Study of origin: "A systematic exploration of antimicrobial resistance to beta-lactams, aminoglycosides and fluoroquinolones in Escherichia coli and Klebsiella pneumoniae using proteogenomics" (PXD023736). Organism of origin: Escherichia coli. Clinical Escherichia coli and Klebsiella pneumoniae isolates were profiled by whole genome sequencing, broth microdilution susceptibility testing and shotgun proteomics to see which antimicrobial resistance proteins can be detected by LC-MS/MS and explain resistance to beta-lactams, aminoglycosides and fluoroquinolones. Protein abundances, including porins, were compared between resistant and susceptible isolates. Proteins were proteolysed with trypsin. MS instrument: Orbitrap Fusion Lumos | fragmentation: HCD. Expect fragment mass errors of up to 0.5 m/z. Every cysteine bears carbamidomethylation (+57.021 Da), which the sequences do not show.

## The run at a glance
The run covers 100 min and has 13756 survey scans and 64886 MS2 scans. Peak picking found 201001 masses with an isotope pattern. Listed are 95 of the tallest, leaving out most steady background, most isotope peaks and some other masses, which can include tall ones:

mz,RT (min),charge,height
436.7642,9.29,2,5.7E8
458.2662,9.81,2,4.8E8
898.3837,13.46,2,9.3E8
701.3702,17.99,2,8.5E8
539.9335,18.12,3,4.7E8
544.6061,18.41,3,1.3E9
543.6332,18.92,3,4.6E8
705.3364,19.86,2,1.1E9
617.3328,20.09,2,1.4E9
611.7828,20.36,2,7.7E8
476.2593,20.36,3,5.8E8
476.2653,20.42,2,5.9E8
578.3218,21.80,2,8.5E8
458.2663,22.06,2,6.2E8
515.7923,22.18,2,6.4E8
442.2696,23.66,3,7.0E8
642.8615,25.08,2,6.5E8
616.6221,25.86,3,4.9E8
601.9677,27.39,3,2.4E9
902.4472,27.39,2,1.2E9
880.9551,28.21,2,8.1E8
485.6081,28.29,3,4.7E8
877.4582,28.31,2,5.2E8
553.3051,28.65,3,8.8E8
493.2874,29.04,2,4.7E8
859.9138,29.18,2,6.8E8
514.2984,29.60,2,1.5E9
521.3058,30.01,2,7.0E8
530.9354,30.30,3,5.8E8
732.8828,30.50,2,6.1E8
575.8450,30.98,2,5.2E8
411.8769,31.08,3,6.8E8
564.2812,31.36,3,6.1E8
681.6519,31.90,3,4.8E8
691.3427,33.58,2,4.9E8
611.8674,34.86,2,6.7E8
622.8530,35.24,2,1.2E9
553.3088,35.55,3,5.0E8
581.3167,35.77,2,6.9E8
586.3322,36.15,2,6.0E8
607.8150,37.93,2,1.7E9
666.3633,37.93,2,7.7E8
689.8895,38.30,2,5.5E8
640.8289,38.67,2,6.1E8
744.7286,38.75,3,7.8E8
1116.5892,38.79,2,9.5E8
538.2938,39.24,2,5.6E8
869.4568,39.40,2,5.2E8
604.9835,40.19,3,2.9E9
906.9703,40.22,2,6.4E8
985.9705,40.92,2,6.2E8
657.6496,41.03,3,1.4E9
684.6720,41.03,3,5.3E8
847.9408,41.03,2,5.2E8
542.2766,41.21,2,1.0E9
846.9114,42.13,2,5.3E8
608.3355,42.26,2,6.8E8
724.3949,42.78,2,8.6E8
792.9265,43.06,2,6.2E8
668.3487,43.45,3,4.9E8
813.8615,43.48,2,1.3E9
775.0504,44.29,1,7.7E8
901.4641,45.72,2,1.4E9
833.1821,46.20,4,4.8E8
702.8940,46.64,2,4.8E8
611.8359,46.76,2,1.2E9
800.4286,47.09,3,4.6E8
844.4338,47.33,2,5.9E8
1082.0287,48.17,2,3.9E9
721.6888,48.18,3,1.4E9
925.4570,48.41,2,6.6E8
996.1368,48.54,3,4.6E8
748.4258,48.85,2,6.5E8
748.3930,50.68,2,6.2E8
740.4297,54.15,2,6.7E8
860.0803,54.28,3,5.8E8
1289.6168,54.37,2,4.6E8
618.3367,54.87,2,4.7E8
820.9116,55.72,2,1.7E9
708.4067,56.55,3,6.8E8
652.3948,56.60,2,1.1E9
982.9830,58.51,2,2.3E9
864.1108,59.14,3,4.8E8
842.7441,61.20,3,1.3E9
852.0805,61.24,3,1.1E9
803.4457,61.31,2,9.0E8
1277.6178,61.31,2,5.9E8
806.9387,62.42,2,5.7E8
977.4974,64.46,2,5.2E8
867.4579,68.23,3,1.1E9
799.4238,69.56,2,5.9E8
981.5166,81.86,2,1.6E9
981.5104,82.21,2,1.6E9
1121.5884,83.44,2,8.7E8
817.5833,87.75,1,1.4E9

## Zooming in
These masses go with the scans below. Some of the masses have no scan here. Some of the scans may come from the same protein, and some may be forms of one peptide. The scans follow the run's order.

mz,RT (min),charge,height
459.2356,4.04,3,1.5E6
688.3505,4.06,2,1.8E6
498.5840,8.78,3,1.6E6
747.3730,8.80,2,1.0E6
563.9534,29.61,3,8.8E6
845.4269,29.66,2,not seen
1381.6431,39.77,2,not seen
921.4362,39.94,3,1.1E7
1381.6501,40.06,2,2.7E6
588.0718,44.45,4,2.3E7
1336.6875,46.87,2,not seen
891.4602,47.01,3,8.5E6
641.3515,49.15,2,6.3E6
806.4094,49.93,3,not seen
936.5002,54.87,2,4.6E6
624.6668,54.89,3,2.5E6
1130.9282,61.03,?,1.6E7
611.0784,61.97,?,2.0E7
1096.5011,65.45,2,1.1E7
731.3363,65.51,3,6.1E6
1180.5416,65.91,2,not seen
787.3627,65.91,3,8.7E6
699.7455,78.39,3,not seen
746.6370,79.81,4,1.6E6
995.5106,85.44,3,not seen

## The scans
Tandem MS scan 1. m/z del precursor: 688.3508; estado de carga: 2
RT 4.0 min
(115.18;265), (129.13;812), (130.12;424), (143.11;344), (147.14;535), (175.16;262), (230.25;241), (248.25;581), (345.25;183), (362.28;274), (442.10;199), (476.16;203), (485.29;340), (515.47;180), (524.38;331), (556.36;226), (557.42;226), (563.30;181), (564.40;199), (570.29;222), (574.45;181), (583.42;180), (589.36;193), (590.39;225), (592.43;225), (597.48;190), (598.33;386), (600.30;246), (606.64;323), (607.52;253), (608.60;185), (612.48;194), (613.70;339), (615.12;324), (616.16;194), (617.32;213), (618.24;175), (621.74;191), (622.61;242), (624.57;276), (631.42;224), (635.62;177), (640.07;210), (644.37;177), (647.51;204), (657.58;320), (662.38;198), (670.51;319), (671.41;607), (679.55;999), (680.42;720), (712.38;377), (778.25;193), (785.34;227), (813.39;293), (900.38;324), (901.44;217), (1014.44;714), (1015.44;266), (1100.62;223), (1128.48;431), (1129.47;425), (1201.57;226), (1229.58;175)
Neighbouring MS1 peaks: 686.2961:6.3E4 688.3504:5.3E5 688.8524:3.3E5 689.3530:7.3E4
Sequence: AAADRLNTSNNTK
Conf.: almost certain, 99%
From: Endolytic peptidoglycan transglycosylase RlpA (rlpA, P10100)
Fragment annotation: 115.18 = a2 | 129.13 = y1-H2O | 143.11 = b2 | 147.14 = y1 | 248.25 = y2 | 345.25 = y3-NH3 | 362.28 = y3 | 476.16 = y4 | 485.29 = b5 | 515.47 = y9-H2O(2+) | 524.38 = y9(2+) | 563.30 = y5 | 570.29 = a6 | 598.33 = b6 | 617.32 = y11(2+) | 679.55 = precursor-H2O(2+) | 712.38 = b7 | 778.25 = y7 | 813.39 = b8 | 900.38 = b9 | 901.44 = b9 isotope | 1014.44 = b10 | 1015.44 = b10 isotope | 1128.48 = b11 | 1201.57 = a12 | 1229.58 = b12

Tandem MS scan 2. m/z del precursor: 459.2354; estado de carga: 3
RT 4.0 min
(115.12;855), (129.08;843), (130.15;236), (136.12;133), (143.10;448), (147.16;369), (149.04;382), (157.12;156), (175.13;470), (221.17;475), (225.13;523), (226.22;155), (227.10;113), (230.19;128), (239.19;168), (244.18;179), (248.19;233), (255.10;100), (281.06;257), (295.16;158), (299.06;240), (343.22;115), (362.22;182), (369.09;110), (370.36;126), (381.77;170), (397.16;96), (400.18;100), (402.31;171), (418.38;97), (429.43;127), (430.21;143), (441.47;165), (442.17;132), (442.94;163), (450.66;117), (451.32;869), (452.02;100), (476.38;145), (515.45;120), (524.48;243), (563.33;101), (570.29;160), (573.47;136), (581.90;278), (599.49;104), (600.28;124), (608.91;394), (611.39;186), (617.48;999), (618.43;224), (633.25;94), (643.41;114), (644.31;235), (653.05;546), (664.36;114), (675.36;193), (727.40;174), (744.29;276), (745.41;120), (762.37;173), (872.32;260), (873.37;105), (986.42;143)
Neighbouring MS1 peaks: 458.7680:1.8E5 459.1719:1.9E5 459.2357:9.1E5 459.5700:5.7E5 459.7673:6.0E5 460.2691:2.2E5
The same neutral mass as scan 1, at another charge and at about the same time. Shared peaks include that scan's b2, y1, y2, y3, y4, y5, y9(2+) and y11(2+).
Sequence: AAADRLNTSNNTK
Conf.: almost certain, 99%
From: Endolytic peptidoglycan transglycosylase RlpA (rlpA, P10100)
Fragment annotation: 115.12 = a2 | 129.08 = y1-H2O | 143.10 = b2 | 147.16 = y1 | 230.19 = y2-H2O | 248.19 = y2 | 362.22 = y3 | 450.66 = b9(2+) | 476.38 = y4 | 524.48 = y9(2+) | 563.33 = y5 | 581.90 = y10(2+) | 617.48 = y11(2+) | 653.05 = y12(2+) | 664.36 = y6

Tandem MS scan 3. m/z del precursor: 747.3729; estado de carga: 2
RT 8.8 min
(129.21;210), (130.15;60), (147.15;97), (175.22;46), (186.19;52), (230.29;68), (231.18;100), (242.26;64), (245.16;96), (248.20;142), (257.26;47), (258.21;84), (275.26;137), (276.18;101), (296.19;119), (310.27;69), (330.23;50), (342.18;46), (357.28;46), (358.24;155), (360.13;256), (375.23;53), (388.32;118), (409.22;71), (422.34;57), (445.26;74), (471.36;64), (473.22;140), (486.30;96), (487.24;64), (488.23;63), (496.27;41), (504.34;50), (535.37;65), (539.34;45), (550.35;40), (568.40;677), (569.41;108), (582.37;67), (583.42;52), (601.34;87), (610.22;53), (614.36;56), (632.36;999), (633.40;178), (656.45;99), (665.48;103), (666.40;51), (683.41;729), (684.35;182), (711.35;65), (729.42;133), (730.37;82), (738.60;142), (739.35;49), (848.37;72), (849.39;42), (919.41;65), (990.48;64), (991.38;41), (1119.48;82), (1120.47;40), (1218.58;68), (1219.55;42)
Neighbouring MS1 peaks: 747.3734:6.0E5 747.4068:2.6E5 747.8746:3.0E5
Sequence: QFVEAAHESGKYK
Conf.: almost certain, 98%
From: Uncharacterized oxidoreductase YgjR (ygjR, P42599)
Fragment annotation: 129.21 = y1-H2O | 147.15 = y1 | 248.20 = a2 | 258.21 = b2-H2O | 310.27 = y2 | 357.28 = b3-H2O | 358.24 = b3-NH3 | 375.23 = b3 | 486.30 = b4-H2O | 504.34 = b4 | 582.37 = y5 | 683.41 = y12(2+) | 711.35 = y6 | 738.60 = precursor-H2O(2+) | 848.37 = y7 | 849.39 = y7 isotope | 919.41 = y8 | 990.48 = y9 | 991.38 = y9 isotope | 1119.48 = y10 | 1120.47 = y10 isotope | 1218.58 = y11 | 1219.55 = y11 isotope

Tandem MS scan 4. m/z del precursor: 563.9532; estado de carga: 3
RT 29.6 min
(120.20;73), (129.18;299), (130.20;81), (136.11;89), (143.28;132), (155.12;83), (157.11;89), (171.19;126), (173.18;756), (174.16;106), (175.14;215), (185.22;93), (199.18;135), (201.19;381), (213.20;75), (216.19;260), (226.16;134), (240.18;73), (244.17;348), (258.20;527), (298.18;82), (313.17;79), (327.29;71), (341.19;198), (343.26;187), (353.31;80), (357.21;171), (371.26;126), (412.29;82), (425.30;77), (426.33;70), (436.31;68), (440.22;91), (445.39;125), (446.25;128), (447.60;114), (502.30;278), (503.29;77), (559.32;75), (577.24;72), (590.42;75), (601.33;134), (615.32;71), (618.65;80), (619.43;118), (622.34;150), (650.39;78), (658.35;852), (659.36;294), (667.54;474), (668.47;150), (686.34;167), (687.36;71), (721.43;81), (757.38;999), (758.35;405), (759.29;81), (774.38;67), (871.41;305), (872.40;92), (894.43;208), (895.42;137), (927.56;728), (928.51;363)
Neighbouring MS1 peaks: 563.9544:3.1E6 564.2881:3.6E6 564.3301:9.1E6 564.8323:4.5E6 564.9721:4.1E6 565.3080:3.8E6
Sequence: NELPGGEVHAAW[Trp->Kynurenin]HLR
Conf.: highly likely, 90%
From: Probable ketoamine kinase YniA (yniA, P58065)
Fragment annotation: 157.11 = y1-H2O | 175.14 = y1 | 213.20 = y3(2+) | 216.19 = a2 | 226.16 = b2-H2O | 244.17 = b2 | 357.21 = b3 | 425.30 = y3 | 436.31 = b4-H2O | 445.39 = y12(3+) | 447.60 = y7(2+) | 590.42 = y10(2+) | 615.32 = y4 | 658.35 = y12-H2O(2+) | 667.54 = y12(2+) | 686.34 = y5 | 687.36 = y5 isotope | 757.38 = y6 | 894.43 = y7 | 895.42 = y7 isotope

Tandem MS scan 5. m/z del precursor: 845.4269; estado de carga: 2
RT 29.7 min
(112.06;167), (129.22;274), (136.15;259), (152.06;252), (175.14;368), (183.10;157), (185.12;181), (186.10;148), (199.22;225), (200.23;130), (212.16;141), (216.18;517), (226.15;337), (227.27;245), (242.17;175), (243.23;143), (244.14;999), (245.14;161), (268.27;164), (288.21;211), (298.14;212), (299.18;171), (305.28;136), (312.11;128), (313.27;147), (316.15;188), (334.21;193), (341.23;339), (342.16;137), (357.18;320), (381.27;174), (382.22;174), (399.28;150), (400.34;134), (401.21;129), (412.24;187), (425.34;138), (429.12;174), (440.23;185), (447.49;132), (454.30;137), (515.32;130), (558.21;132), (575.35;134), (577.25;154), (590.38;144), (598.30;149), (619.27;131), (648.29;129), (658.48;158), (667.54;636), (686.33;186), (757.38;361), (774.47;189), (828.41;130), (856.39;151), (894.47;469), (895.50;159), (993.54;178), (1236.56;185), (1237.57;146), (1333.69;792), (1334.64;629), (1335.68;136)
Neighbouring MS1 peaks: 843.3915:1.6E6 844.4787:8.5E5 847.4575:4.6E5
Same neutral mass as scan 4, at another charge and at about the same time. Shared peaks include scan 4's b3, y1, y3, y5, y6, y7, y10(2+) and y12(2+).
Sequence: NELPGGEVHAAW[Trp->Kynurenin]HLR
Conf.: highly likely, 85%
Next best: anything else - less likely, 15%
From: Probable ketoamine kinase YniA (yniA, P58065)
Fragment annotation: 175.14 = y1 | 216.18 = a2 | 226.15 = b2-H2O | 244.14 = b2 | 288.21 = y2 | 357.18 = b3 | 425.34 = y3 | 454.30 = b4 | 590.38 = y10(2+) | 598.30 = y4-NH3 | 667.54 = y12(2+) | 686.33 = y5 | 757.38 = y6 | 894.47 = y7 | 895.50 = y7 isotope | 993.54 = y8 | 1236.56 = y11 | 1237.57 = y11 isotope | 1333.69 = y12 | 1334.64 = y12 isotope

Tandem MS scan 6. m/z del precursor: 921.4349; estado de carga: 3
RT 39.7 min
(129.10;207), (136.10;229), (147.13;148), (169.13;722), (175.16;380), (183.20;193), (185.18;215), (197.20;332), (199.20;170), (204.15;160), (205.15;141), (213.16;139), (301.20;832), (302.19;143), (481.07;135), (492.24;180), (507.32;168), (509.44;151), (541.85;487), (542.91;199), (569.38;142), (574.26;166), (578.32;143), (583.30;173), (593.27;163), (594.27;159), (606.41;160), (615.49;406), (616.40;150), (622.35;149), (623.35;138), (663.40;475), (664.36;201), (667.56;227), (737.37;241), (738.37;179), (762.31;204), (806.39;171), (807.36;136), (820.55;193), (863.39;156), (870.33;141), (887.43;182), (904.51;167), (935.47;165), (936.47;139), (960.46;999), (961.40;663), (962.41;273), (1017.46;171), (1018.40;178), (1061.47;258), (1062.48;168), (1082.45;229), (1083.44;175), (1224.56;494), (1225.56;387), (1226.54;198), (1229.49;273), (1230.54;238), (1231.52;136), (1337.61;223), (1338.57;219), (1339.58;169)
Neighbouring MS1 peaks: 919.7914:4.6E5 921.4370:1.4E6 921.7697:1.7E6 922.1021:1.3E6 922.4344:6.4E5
Sequence: LVNNHLDEM[Oxidation]M[Oxidation]PVIYTPTVGAACER
Conf.: almost certain, 99%
From: NAD-dependent malic enzyme (maeA, Q8XAS9)
Fragment annotation: 136.10 = imm Y | 175.16 = y1 | 185.18 = a2 | 213.16 = b2 | 541.85 = b9(2+) | 578.32 = b5 | 615.49 = b10(2+) | 663.40 = y6 | 664.36 = y6 isotope | 762.31 = y7 | 806.39 = b7 | 863.39 = y8 | 935.47 = b8 | 960.46 = y9 | 961.40 = y9 isotope | 1061.47 = y10 | 1062.48 = y10 isotope | 1082.45 = b9 | 1083.44 = b9 isotope | 1224.56 = y11 | 1225.56 = y11 isotope | 1229.49 = b10 | 1230.54 = b10 isotope | 1337.61 = y12 | 1338.57 = y12 isotope

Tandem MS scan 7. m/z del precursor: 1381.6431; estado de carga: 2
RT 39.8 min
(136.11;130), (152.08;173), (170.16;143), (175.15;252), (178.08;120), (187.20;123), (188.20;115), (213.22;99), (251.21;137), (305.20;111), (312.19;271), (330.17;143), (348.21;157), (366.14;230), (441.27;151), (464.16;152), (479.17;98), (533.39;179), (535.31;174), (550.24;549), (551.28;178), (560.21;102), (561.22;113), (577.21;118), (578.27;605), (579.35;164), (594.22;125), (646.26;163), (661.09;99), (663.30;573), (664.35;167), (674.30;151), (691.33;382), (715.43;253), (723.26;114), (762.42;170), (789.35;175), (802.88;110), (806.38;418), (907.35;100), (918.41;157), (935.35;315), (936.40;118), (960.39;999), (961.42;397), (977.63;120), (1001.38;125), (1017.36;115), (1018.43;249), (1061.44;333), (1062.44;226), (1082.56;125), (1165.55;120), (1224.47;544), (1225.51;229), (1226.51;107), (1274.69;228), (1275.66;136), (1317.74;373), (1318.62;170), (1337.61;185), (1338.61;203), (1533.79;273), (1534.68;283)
The same neutral mass as scan 6, in a different charge state and at about the same time. The peaks in common include that scan's b9, y1, y6, y7, y9, y10, y11 and y12.
Sequence: LVNNHLDEM[Oxidation]M[Oxidation]PVIYTPTVGAACER
Conf.: highly likely, 90%
From: NAD-dependent malic enzyme (maeA, Q8XAS9)
Fragment annotation: 136.11 = imm Y | 175.15 = y1 | 213.22 = b2 | 441.27 = b4 | 464.16 = y3 | 535.31 = y4 | 550.24 = a5 | 560.21 = b5-H2O | 561.22 = b5-NH3 | 578.27 = b5 | 579.35 = b5 isotope | 646.26 = y6-NH3 | 663.30 = y6 | 664.35 = y6 isotope | 674.30 = b6-NH3 | 691.33 = b6 | 762.42 = y7 | 789.35 = b7-NH3 | 806.38 = b7 | 907.35 = a8 | 918.41 = b8-NH3 | 935.35 = b8 | 936.40 = b8 isotope | 960.39 = y9 | 961.42 = y9 isotope | 1061.44 = y10 | 1062.44 = y10 isotope | 1082.56 = b9 | 1224.47 = y11 | 1225.51 = y11 isotope | 1337.61 = y12 | 1533.79 = y14 | 1534.68 = y14 isotope

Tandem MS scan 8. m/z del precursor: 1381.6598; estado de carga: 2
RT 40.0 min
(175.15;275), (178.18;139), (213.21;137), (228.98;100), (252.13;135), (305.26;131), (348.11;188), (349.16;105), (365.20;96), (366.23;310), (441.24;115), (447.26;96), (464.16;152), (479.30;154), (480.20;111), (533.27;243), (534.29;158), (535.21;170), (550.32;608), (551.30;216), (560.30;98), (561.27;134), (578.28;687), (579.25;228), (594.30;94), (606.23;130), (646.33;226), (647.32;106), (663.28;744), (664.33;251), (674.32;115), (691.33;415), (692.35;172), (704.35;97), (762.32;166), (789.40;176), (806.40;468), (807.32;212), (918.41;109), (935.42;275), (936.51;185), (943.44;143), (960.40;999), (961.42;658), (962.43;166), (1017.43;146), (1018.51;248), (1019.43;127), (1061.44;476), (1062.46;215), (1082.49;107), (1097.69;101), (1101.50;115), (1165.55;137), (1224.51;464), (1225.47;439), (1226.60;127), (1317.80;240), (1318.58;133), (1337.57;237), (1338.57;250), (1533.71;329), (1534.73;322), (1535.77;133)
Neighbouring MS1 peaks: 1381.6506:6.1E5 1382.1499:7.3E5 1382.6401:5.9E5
The same neutral mass as scan 6, in a different charge state and at about the same time. The peaks in common include that scan's b9, y1, y6, y7, y9, y10, y11 and y12.
Sequence: LVNNHLDEM[Oxidation]M[Oxidation]PVIYTPTVGAACER
Conf.: highly likely, 90%
From: NAD-dependent malic enzyme (maeA, Q8XAS9)
Fragment annotation: 175.15 = y1 | 213.21 = b2 | 441.24 = b4 | 464.16 = y3 | 535.21 = y4 | 550.32 = a5 | 560.30 = b5-H2O | 561.27 = b5-NH3 | 578.28 = b5 | 579.25 = b5 isotope | 606.23 = y5 | 663.28 = y6 | 664.33 = y6 isotope | 674.32 = b6-NH3 | 691.33 = b6 | 692.35 = b6 isotope | 762.32 = y7 | 789.40 = b7-NH3 | 806.40 = b7 | 807.32 = b7 isotope | 918.41 = b8-NH3 | 935.42 = b8 | 936.51 = b8 isotope | 943.44 = y9-NH3 | 960.40 = y9 | 961.42 = y9 isotope | 1061.44 = y10 | 1062.46 = y10 isotope | 1082.49 = b9 | 1224.51 = y11 | 1225.47 = y11 isotope | 1337.57 = y12 | 1533.71 = y14 | 1534.73 = y14 isotope

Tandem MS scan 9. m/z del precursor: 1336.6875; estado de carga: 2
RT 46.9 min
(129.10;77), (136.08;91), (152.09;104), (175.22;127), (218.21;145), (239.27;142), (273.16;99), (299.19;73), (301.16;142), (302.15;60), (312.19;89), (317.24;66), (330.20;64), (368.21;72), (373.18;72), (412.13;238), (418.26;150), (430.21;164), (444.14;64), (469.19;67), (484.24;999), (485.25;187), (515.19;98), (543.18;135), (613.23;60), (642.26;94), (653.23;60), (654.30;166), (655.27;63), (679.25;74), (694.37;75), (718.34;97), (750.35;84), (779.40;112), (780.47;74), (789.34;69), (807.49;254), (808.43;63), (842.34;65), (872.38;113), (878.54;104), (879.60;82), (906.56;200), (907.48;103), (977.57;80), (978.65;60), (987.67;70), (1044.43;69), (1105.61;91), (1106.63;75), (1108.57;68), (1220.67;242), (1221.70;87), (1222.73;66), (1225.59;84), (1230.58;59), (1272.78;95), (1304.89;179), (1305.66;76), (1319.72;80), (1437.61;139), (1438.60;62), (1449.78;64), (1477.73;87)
Sequence: VRIDPIIVAQDGSLSGPGM[Oxidation]ACTTVAK
Conf.: almost certain, 99%
From: Endolytic peptidoglycan transglycosylase RlpA (rlpA, P10100)
Fragment annotation: 129.10 = y1-H2O | 218.21 = y2 | 239.27 = b2-NH3 | 299.19 = y3-H2O | 317.24 = y3 | 418.26 = y4 | 484.24 = b4 | 485.25 = b4 isotope | 679.25 = y6 | 694.37 = b6 | 750.35 = y7 | 779.40 = a7 | 789.34 = b7-H2O | 807.49 = b7 | 808.43 = b7 isotope | 878.54 = a8 | 906.56 = b8 | 907.48 = b8 isotope | 977.57 = b9 | 978.65 = b9 isotope | 1105.61 = b10 | 1106.63 = b10 isotope | 1108.57 = y11 | 1220.67 = b11 | 1221.70 = b11 isotope | 1449.78 = a14 | 1477.73 = b14

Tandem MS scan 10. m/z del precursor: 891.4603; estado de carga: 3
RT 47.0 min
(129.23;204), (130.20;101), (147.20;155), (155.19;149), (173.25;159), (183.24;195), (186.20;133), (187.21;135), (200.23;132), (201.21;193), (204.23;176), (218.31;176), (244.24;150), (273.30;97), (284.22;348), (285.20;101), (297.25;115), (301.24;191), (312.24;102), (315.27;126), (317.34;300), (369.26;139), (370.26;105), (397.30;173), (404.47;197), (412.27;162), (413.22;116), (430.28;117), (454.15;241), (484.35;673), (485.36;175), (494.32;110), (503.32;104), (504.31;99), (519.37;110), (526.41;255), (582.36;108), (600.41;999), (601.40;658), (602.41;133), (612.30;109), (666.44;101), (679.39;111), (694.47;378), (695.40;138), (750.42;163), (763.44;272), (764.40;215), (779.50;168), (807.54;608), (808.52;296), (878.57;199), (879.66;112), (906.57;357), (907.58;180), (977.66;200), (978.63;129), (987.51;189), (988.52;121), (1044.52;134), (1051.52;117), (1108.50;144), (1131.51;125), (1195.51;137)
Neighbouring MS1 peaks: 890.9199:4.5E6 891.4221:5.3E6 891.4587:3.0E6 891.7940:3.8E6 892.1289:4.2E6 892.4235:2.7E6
Same neutral mass as scan 9, at another charge and at about the same time. The peaks in common include scan 9's b7, b8, b9, y2, y3, y6, y7 and y11.
Sequence: VRIDPIIVAQDGSLSGPGM[Oxidation]ACTTVAK
Conf.: almost certain, 99%
From: Endolytic peptidoglycan transglycosylase RlpA (rlpA, P10100)
Fragment annotation: 147.20 = y1 | 200.23 = y2-H2O | 201.21 = y2-NH3 | 218.31 = y2 | 317.34 = y3 | 369.26 = b3 | 404.47 = b7(2+) | 484.35 = b4 | 485.36 = b4 isotope | 519.37 = y5 | 526.41 = y10(2+) | 666.44 = a6 | 679.39 = y6 | 694.47 = b6 | 695.40 = b6 isotope | 750.42 = y7 | 807.54 = b7 | 808.52 = b7 isotope | 906.57 = b8 | 907.58 = b8 isotope | 977.66 = b9 | 978.63 = b9 isotope | 1051.52 = y10 | 1108.50 = y11 | 1195.51 = y12

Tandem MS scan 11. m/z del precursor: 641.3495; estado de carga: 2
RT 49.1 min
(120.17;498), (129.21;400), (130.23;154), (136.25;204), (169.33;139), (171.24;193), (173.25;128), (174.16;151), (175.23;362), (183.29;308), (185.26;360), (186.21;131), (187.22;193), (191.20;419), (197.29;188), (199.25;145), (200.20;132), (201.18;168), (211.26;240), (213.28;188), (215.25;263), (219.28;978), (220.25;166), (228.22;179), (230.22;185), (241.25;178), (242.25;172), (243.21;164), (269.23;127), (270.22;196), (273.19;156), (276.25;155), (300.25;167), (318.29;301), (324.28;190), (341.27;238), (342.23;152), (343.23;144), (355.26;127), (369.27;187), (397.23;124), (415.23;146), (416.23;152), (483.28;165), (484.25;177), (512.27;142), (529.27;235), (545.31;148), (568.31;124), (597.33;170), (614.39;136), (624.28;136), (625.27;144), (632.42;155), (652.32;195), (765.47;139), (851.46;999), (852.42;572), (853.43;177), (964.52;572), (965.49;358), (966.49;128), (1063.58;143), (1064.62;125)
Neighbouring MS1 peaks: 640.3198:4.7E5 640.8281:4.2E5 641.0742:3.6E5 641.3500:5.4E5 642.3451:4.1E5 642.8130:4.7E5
Sequence: FAVIGTNW[Trp->Kynurenin]ITR
Conf.: highly likely, 85%
Next best: anything else - less likely, 15%
From: Uncharacterized oxidoreductase YgjR (ygjR, P42599)
Fragment annotation: 175.23 = y1 | 191.20 = a2 | 201.18 = b2-H2O | 219.28 = b2 | 276.25 = y2 | 300.25 = b3-H2O | 318.29 = b3 | 632.42 = precursor-H2O(2+) | 851.46 = y7 | 852.42 = y7 isotope | 964.52 = y8 | 965.49 = y8 isotope | 1063.58 = y9

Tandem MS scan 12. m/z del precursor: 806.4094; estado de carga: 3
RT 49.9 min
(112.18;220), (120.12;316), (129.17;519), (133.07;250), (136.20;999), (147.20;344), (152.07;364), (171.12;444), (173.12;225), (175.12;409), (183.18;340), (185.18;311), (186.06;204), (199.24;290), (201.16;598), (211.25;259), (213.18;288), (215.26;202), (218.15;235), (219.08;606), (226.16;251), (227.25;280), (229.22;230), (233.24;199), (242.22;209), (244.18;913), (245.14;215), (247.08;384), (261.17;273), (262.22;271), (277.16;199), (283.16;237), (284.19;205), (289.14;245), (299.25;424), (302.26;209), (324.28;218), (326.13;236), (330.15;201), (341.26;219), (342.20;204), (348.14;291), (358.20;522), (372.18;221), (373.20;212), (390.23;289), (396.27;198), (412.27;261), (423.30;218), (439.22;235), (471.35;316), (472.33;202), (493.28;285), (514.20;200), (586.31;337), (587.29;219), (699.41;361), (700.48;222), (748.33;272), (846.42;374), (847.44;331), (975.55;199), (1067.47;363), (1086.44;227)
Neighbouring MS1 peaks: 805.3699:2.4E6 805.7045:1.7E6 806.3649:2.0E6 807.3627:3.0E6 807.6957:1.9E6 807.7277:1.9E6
Sequence: no reliable match

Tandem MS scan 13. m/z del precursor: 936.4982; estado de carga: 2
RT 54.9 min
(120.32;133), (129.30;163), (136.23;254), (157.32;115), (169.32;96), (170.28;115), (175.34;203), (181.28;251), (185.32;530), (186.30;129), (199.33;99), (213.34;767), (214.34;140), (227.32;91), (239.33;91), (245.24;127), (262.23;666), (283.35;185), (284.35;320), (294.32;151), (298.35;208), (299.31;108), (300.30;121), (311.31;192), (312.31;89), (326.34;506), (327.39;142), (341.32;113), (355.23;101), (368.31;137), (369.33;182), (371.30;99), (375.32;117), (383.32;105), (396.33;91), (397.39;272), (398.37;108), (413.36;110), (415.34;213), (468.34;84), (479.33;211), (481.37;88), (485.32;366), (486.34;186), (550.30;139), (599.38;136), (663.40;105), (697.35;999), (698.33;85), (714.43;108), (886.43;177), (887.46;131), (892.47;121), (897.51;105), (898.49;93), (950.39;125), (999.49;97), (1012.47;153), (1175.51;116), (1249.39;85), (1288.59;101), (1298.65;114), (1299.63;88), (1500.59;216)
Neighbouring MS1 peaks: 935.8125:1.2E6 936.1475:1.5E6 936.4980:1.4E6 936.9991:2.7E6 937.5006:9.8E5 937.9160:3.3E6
Sequence: IVLALGGNALGDDLAGQM[Oxidation]K
Conf.: highly likely, 90%
From: Carbamate kinase-like protein YqeA (yqeA, Q46807)
Fragment annotation: 185.32 = a2 | 213.34 = b2 | 294.32 = y2 | 298.35 = a3 | 326.34 = b3 | 369.33 = a4 | 397.39 = b4 | 479.33 = y4 | 550.30 = y5 | 663.40 = y6 | 950.39 = y9

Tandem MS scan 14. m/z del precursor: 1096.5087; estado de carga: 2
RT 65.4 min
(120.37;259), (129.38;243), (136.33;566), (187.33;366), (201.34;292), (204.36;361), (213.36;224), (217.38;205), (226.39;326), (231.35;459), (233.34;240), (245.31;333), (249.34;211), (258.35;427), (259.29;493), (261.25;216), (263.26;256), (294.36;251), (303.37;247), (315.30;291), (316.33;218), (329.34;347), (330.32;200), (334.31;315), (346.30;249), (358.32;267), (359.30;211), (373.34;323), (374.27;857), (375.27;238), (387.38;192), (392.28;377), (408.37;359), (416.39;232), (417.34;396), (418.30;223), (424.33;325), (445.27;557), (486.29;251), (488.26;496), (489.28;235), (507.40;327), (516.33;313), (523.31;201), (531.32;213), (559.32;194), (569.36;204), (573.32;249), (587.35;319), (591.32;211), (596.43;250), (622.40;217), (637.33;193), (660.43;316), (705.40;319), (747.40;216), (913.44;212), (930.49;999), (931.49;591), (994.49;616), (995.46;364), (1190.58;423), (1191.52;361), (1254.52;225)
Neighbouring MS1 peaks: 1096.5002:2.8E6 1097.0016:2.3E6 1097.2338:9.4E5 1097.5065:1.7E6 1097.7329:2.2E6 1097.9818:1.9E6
Sequence: EFDAAGISFPYPQM[Oxidation]DVNFK
Conf.: highly likely, 90%
From: Small-conductance mechanosensitive channel (mscS, P0C0S2)
Fragment annotation: 120.37 = imm F | 136.33 = imm Y | 249.34 = a2 | 259.29 = b2-H2O | 294.36 = y2 | 374.27 = b3-H2O | 375.27 = b3-H2O isotope | 392.28 = b3 | 408.37 = y3 | 445.27 = b4-H2O | 507.40 = y4 | 516.33 = b5-H2O | 573.32 = b6-H2O | 591.32 = b6 | 622.40 = y5 | 994.49 = y8 | 995.46 = y8 isotope | 1254.52 = y10

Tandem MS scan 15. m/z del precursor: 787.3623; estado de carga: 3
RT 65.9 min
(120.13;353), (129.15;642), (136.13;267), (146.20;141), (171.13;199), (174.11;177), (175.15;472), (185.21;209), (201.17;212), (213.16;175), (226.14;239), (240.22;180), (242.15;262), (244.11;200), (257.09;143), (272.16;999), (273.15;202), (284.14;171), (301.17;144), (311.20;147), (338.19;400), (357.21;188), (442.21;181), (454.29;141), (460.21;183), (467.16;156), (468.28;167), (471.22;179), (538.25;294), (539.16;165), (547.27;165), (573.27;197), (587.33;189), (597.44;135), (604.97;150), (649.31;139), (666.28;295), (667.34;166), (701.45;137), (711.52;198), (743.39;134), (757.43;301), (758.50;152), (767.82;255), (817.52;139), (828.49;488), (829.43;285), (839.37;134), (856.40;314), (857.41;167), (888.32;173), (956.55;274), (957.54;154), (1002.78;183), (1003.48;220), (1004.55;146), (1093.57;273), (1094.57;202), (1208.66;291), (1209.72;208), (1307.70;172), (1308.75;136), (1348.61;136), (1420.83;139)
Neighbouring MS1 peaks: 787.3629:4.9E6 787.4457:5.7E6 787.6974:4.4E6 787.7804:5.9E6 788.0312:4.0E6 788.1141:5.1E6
Sequence: TSAEALQQAIDDNFW[Trp->Kynurenin]QAEYR
Conf.: highly likely, 90%
From: NAD-dependent malic enzyme (maeA, Q8XAS9)
Fragment annotation: 120.13 = imm F | 136.13 = imm Y | 171.13 = b2-H2O | 175.15 = y1 | 242.15 = b3-H2O | 338.19 = y2 | 442.21 = b5-H2O | 460.21 = b5 | 467.16 = y3 | 538.25 = y4 | 573.27 = b6 | 649.31 = y5-NH3 | 666.28 = y5 | 667.34 = y5 isotope | 701.45 = b7 | 757.43 = y12-H2O(2+) | 839.37 = y6-NH3 or b15-H2O(2+) | 856.40 = y6 | 857.41 = y6 isotope | 1003.48 = y7 | 1004.55 = y7 isotope | 1093.57 = b19(2+)

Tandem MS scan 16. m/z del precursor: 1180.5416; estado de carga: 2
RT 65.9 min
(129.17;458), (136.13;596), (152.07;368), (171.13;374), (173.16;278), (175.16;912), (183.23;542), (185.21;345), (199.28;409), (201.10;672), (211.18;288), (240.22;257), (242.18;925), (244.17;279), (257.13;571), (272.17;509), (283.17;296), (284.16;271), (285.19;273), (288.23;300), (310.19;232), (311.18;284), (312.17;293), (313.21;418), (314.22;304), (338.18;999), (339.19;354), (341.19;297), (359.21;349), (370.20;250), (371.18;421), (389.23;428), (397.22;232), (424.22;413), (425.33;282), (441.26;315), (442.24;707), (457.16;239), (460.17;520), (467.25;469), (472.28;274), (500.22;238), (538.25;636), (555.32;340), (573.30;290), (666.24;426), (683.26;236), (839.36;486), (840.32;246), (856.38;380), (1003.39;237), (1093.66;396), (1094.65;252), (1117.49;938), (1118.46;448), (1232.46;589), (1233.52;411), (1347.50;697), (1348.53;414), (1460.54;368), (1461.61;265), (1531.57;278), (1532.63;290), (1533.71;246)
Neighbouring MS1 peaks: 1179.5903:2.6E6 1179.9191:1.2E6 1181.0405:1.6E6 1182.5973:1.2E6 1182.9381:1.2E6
Same neutral mass as scan 15, in a different charge state and at about the same time. The peaks in common include scan 15's b6, y1, y2, y3, y4, y5, y6 and y7.
Sequence: TSAEALQQAIDDNFW[Trp->Kynurenin]QAEYR
Conf.: highly likely, 90%
From: NAD-dependent malic enzyme (maeA, Q8XAS9)
Fragment annotation: 136.13 = imm Y | 171.13 = b2-H2O | 175.16 = y1 | 242.18 = b3-H2O | 338.18 = y2 | 371.18 = b4-H2O | 389.23 = b4 | 442.24 = b5-H2O | 460.17 = b5 | 467.25 = y3 | 538.25 = y4 | 555.32 = b6-H2O | 573.30 = b6 | 666.24 = y5 | 683.26 = b7-H2O | 856.38 = y6 | 1003.39 = y7 | 1117.49 = y8 | 1118.46 = y8 isotope | 1232.46 = y9 | 1233.52 = y9 isotope | 1347.50 = y10 | 1348.53 = y10 isotope | 1460.54 = y11 | 1461.61 = y11 isotope | 1531.57 = y12 | 1532.63 = y12 isotope

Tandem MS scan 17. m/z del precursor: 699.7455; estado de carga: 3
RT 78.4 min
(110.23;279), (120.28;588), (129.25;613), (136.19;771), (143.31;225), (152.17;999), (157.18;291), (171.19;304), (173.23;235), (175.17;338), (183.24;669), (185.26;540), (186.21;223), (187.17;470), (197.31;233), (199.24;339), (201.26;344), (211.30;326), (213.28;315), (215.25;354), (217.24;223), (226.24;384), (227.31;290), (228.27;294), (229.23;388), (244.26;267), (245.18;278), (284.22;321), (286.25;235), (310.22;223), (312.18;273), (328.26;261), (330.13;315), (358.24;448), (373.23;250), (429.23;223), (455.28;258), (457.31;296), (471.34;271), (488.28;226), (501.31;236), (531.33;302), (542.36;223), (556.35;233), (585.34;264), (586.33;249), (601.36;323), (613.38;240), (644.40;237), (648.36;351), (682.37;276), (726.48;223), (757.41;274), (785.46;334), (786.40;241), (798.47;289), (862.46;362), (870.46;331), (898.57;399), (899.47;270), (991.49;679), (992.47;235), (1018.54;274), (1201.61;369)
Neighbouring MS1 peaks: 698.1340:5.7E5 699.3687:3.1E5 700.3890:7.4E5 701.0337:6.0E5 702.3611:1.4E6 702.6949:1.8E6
Sequence: unidentified

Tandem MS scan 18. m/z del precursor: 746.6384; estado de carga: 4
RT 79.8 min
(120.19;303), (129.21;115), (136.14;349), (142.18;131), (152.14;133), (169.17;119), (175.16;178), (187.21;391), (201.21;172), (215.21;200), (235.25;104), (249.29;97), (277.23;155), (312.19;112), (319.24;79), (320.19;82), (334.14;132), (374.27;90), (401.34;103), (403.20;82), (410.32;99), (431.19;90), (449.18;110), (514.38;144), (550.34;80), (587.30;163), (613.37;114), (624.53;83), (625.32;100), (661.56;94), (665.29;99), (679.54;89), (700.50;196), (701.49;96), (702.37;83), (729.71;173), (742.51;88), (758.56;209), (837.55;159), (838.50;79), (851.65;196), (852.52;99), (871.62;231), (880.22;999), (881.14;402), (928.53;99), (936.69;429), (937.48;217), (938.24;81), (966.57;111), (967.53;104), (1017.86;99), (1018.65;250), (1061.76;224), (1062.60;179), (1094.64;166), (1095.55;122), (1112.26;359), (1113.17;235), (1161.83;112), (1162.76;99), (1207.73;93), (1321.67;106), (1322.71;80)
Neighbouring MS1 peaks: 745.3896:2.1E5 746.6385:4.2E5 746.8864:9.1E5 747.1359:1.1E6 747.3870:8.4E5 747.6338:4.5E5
Sequence: LTNGFEVTSYIGGEGHNLQEHSVILIR
Conf.: almost certain, 99%
From: Small ribosomal subunit protein uS12 (rpsL, P0A7S5)
Fragment annotation: 120.19 = imm F | 136.14 = imm Y | 175.16 = y1 | 187.21 = a2 | 201.21 = y3(2+) | 215.21 = b2 | 312.19 = b3-NH3 | 401.34 = y3 | 514.38 = y4 | 587.30 = y16(3+) | 613.37 = y5 | 661.56 = y11(2+) or b13-H2O(2+) | 700.50 = y6 | 701.49 = y6 isotope | 758.56 = y13(2+) | 837.55 = y7 | 838.50 = y7 isotope | 851.65 = y15(2+) | 880.22 = y16(2+) | 936.69 = y17(2+) | 966.57 = y8 | 1061.76 = y19(2+) | 1094.64 = y9 | 1112.26 = y20(2+) | 1161.83 = y21(2+) | 1207.73 = y10 | 1321.67 = b13-H2O or y11

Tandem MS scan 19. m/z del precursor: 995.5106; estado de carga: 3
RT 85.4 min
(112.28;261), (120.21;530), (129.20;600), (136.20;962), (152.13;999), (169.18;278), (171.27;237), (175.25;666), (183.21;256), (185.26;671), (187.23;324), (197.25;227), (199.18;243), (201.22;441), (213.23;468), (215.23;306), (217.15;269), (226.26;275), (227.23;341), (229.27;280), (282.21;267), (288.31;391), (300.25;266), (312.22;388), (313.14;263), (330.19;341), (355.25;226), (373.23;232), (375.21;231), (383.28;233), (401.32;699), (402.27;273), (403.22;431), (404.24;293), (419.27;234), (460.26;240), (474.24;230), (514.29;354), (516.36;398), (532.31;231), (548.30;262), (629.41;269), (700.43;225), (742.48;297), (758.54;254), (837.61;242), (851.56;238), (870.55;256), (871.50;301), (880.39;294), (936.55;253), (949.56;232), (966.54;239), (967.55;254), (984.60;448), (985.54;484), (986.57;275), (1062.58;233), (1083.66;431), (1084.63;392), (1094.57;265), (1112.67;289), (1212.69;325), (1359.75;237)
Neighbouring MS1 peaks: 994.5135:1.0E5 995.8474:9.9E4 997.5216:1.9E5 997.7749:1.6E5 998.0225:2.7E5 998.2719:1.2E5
Against scan 18, the neutral mass is about 0.99 Da heavier. Recurring here: that scan's y4, y6, y7, y8, y9, y13(2+), y15(2+) and y17(2+).
Sequence: LTN[Deamidated]GFEVTSYIGGEGHNLQEHSVILIR
Conf.: highly likely, 95%
From: Small ribosomal subunit protein uS12 (rpsL, P0A7S5)
Fragment annotation: 120.21 = imm F | 136.20 = imm Y | 175.25 = y1 | 187.23 = a2 | 197.25 = b2-H2O | 201.22 = y3(2+) | 215.23 = b2 | 288.31 = y2 | 312.22 = b3-H2O | 330.19 = b3 | 383.28 = y3-H2O | 401.32 = y3 | 419.27 = y7(2+) | 514.29 = y4 | 700.43 = y6 | 758.54 = y13(2+) | 837.61 = y7 | 851.56 = y15(2+) | 936.55 = y17(2+) | 949.56 = y8-NH3 | 966.54 = y8 | 1094.57 = y9

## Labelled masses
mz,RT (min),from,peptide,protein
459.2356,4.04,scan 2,AAADRLNTSNNTK,rlpA
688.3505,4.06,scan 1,AAADRLNTSNNTK,rlpA
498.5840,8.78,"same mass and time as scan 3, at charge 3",QFVEAAHESGKYK,ygjR
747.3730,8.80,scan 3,QFVEAAHESGKYK,ygjR
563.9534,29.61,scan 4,NELPGGEVHAAW[Trp->Kynurenin]HLR,yniA
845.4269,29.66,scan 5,NELPGGEVHAAW[Trp->Kynurenin]HLR,yniA
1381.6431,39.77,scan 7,LVNNHLDEM[Oxidation]M[Oxidation]PVIYTPTVGAACER,maeA
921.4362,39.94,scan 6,LVNNHLDEM[Oxidation]M[Oxidation]PVIYTPTVGAACER,maeA
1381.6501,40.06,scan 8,LVNNHLDEM[Oxidation]M[Oxidation]PVIYTPTVGAACER,maeA
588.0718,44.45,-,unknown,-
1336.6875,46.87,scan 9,VRIDPIIVAQDGSLSGPGM[Oxidation]ACTTVAK,rlpA
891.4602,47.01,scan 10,VRIDPIIVAQDGSLSGPGM[Oxidation]ACTTVAK,rlpA
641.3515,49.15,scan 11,FAVIGTNW[Trp->Kynurenin]ITR,ygjR
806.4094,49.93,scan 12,unknown,-
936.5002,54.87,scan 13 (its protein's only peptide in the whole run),IVLALGGNALGDDLAGQM[Oxidation]K,yqeA (rests on one peptide)
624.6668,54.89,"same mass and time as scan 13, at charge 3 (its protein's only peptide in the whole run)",IVLALGGNALGDDLAGQM[Oxidation]K,yqeA (rests on one peptide)
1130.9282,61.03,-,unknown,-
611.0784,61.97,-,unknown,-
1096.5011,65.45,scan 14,EFDAAGISFPYPQM[Oxidation]DVNFK,mscS
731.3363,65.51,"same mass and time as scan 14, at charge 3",EFDAAGISFPYPQM[Oxidation]DVNFK,mscS
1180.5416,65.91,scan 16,TSAEALQQAIDDNFW[Trp->Kynurenin]QAEYR,maeA
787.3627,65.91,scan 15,TSAEALQQAIDDNFW[Trp->Kynurenin]QAEYR,maeA
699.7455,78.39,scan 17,unknown,-
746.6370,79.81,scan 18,LTNGFEVTSYIGGEGHNLQEHSVILIR,rpsL
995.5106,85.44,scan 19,LTN[Deamidated]GFEVTSYIGGEGHNLQEHSVILIR,rpsL

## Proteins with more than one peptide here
- Scans 1, 2, 9 and 10: 2 peptides of Endolytic peptidoglycan transglycosylase RlpA (rlpA, P10100). These scans cover residues 151-189 of its 362 residues.
- Scans 3 and 11: 2 peptides of Uncharacterized oxidoreductase YgjR (ygjR, P42599). These scans cover residues 4-27 of its 328 residues.
- Scans 6, 7, 8, 15 and 16: 2 peptides of NAD-dependent malic enzyme (maeA, Q8XAS9). These scans cover residues 91-114 and 539-558 of its 565 residues.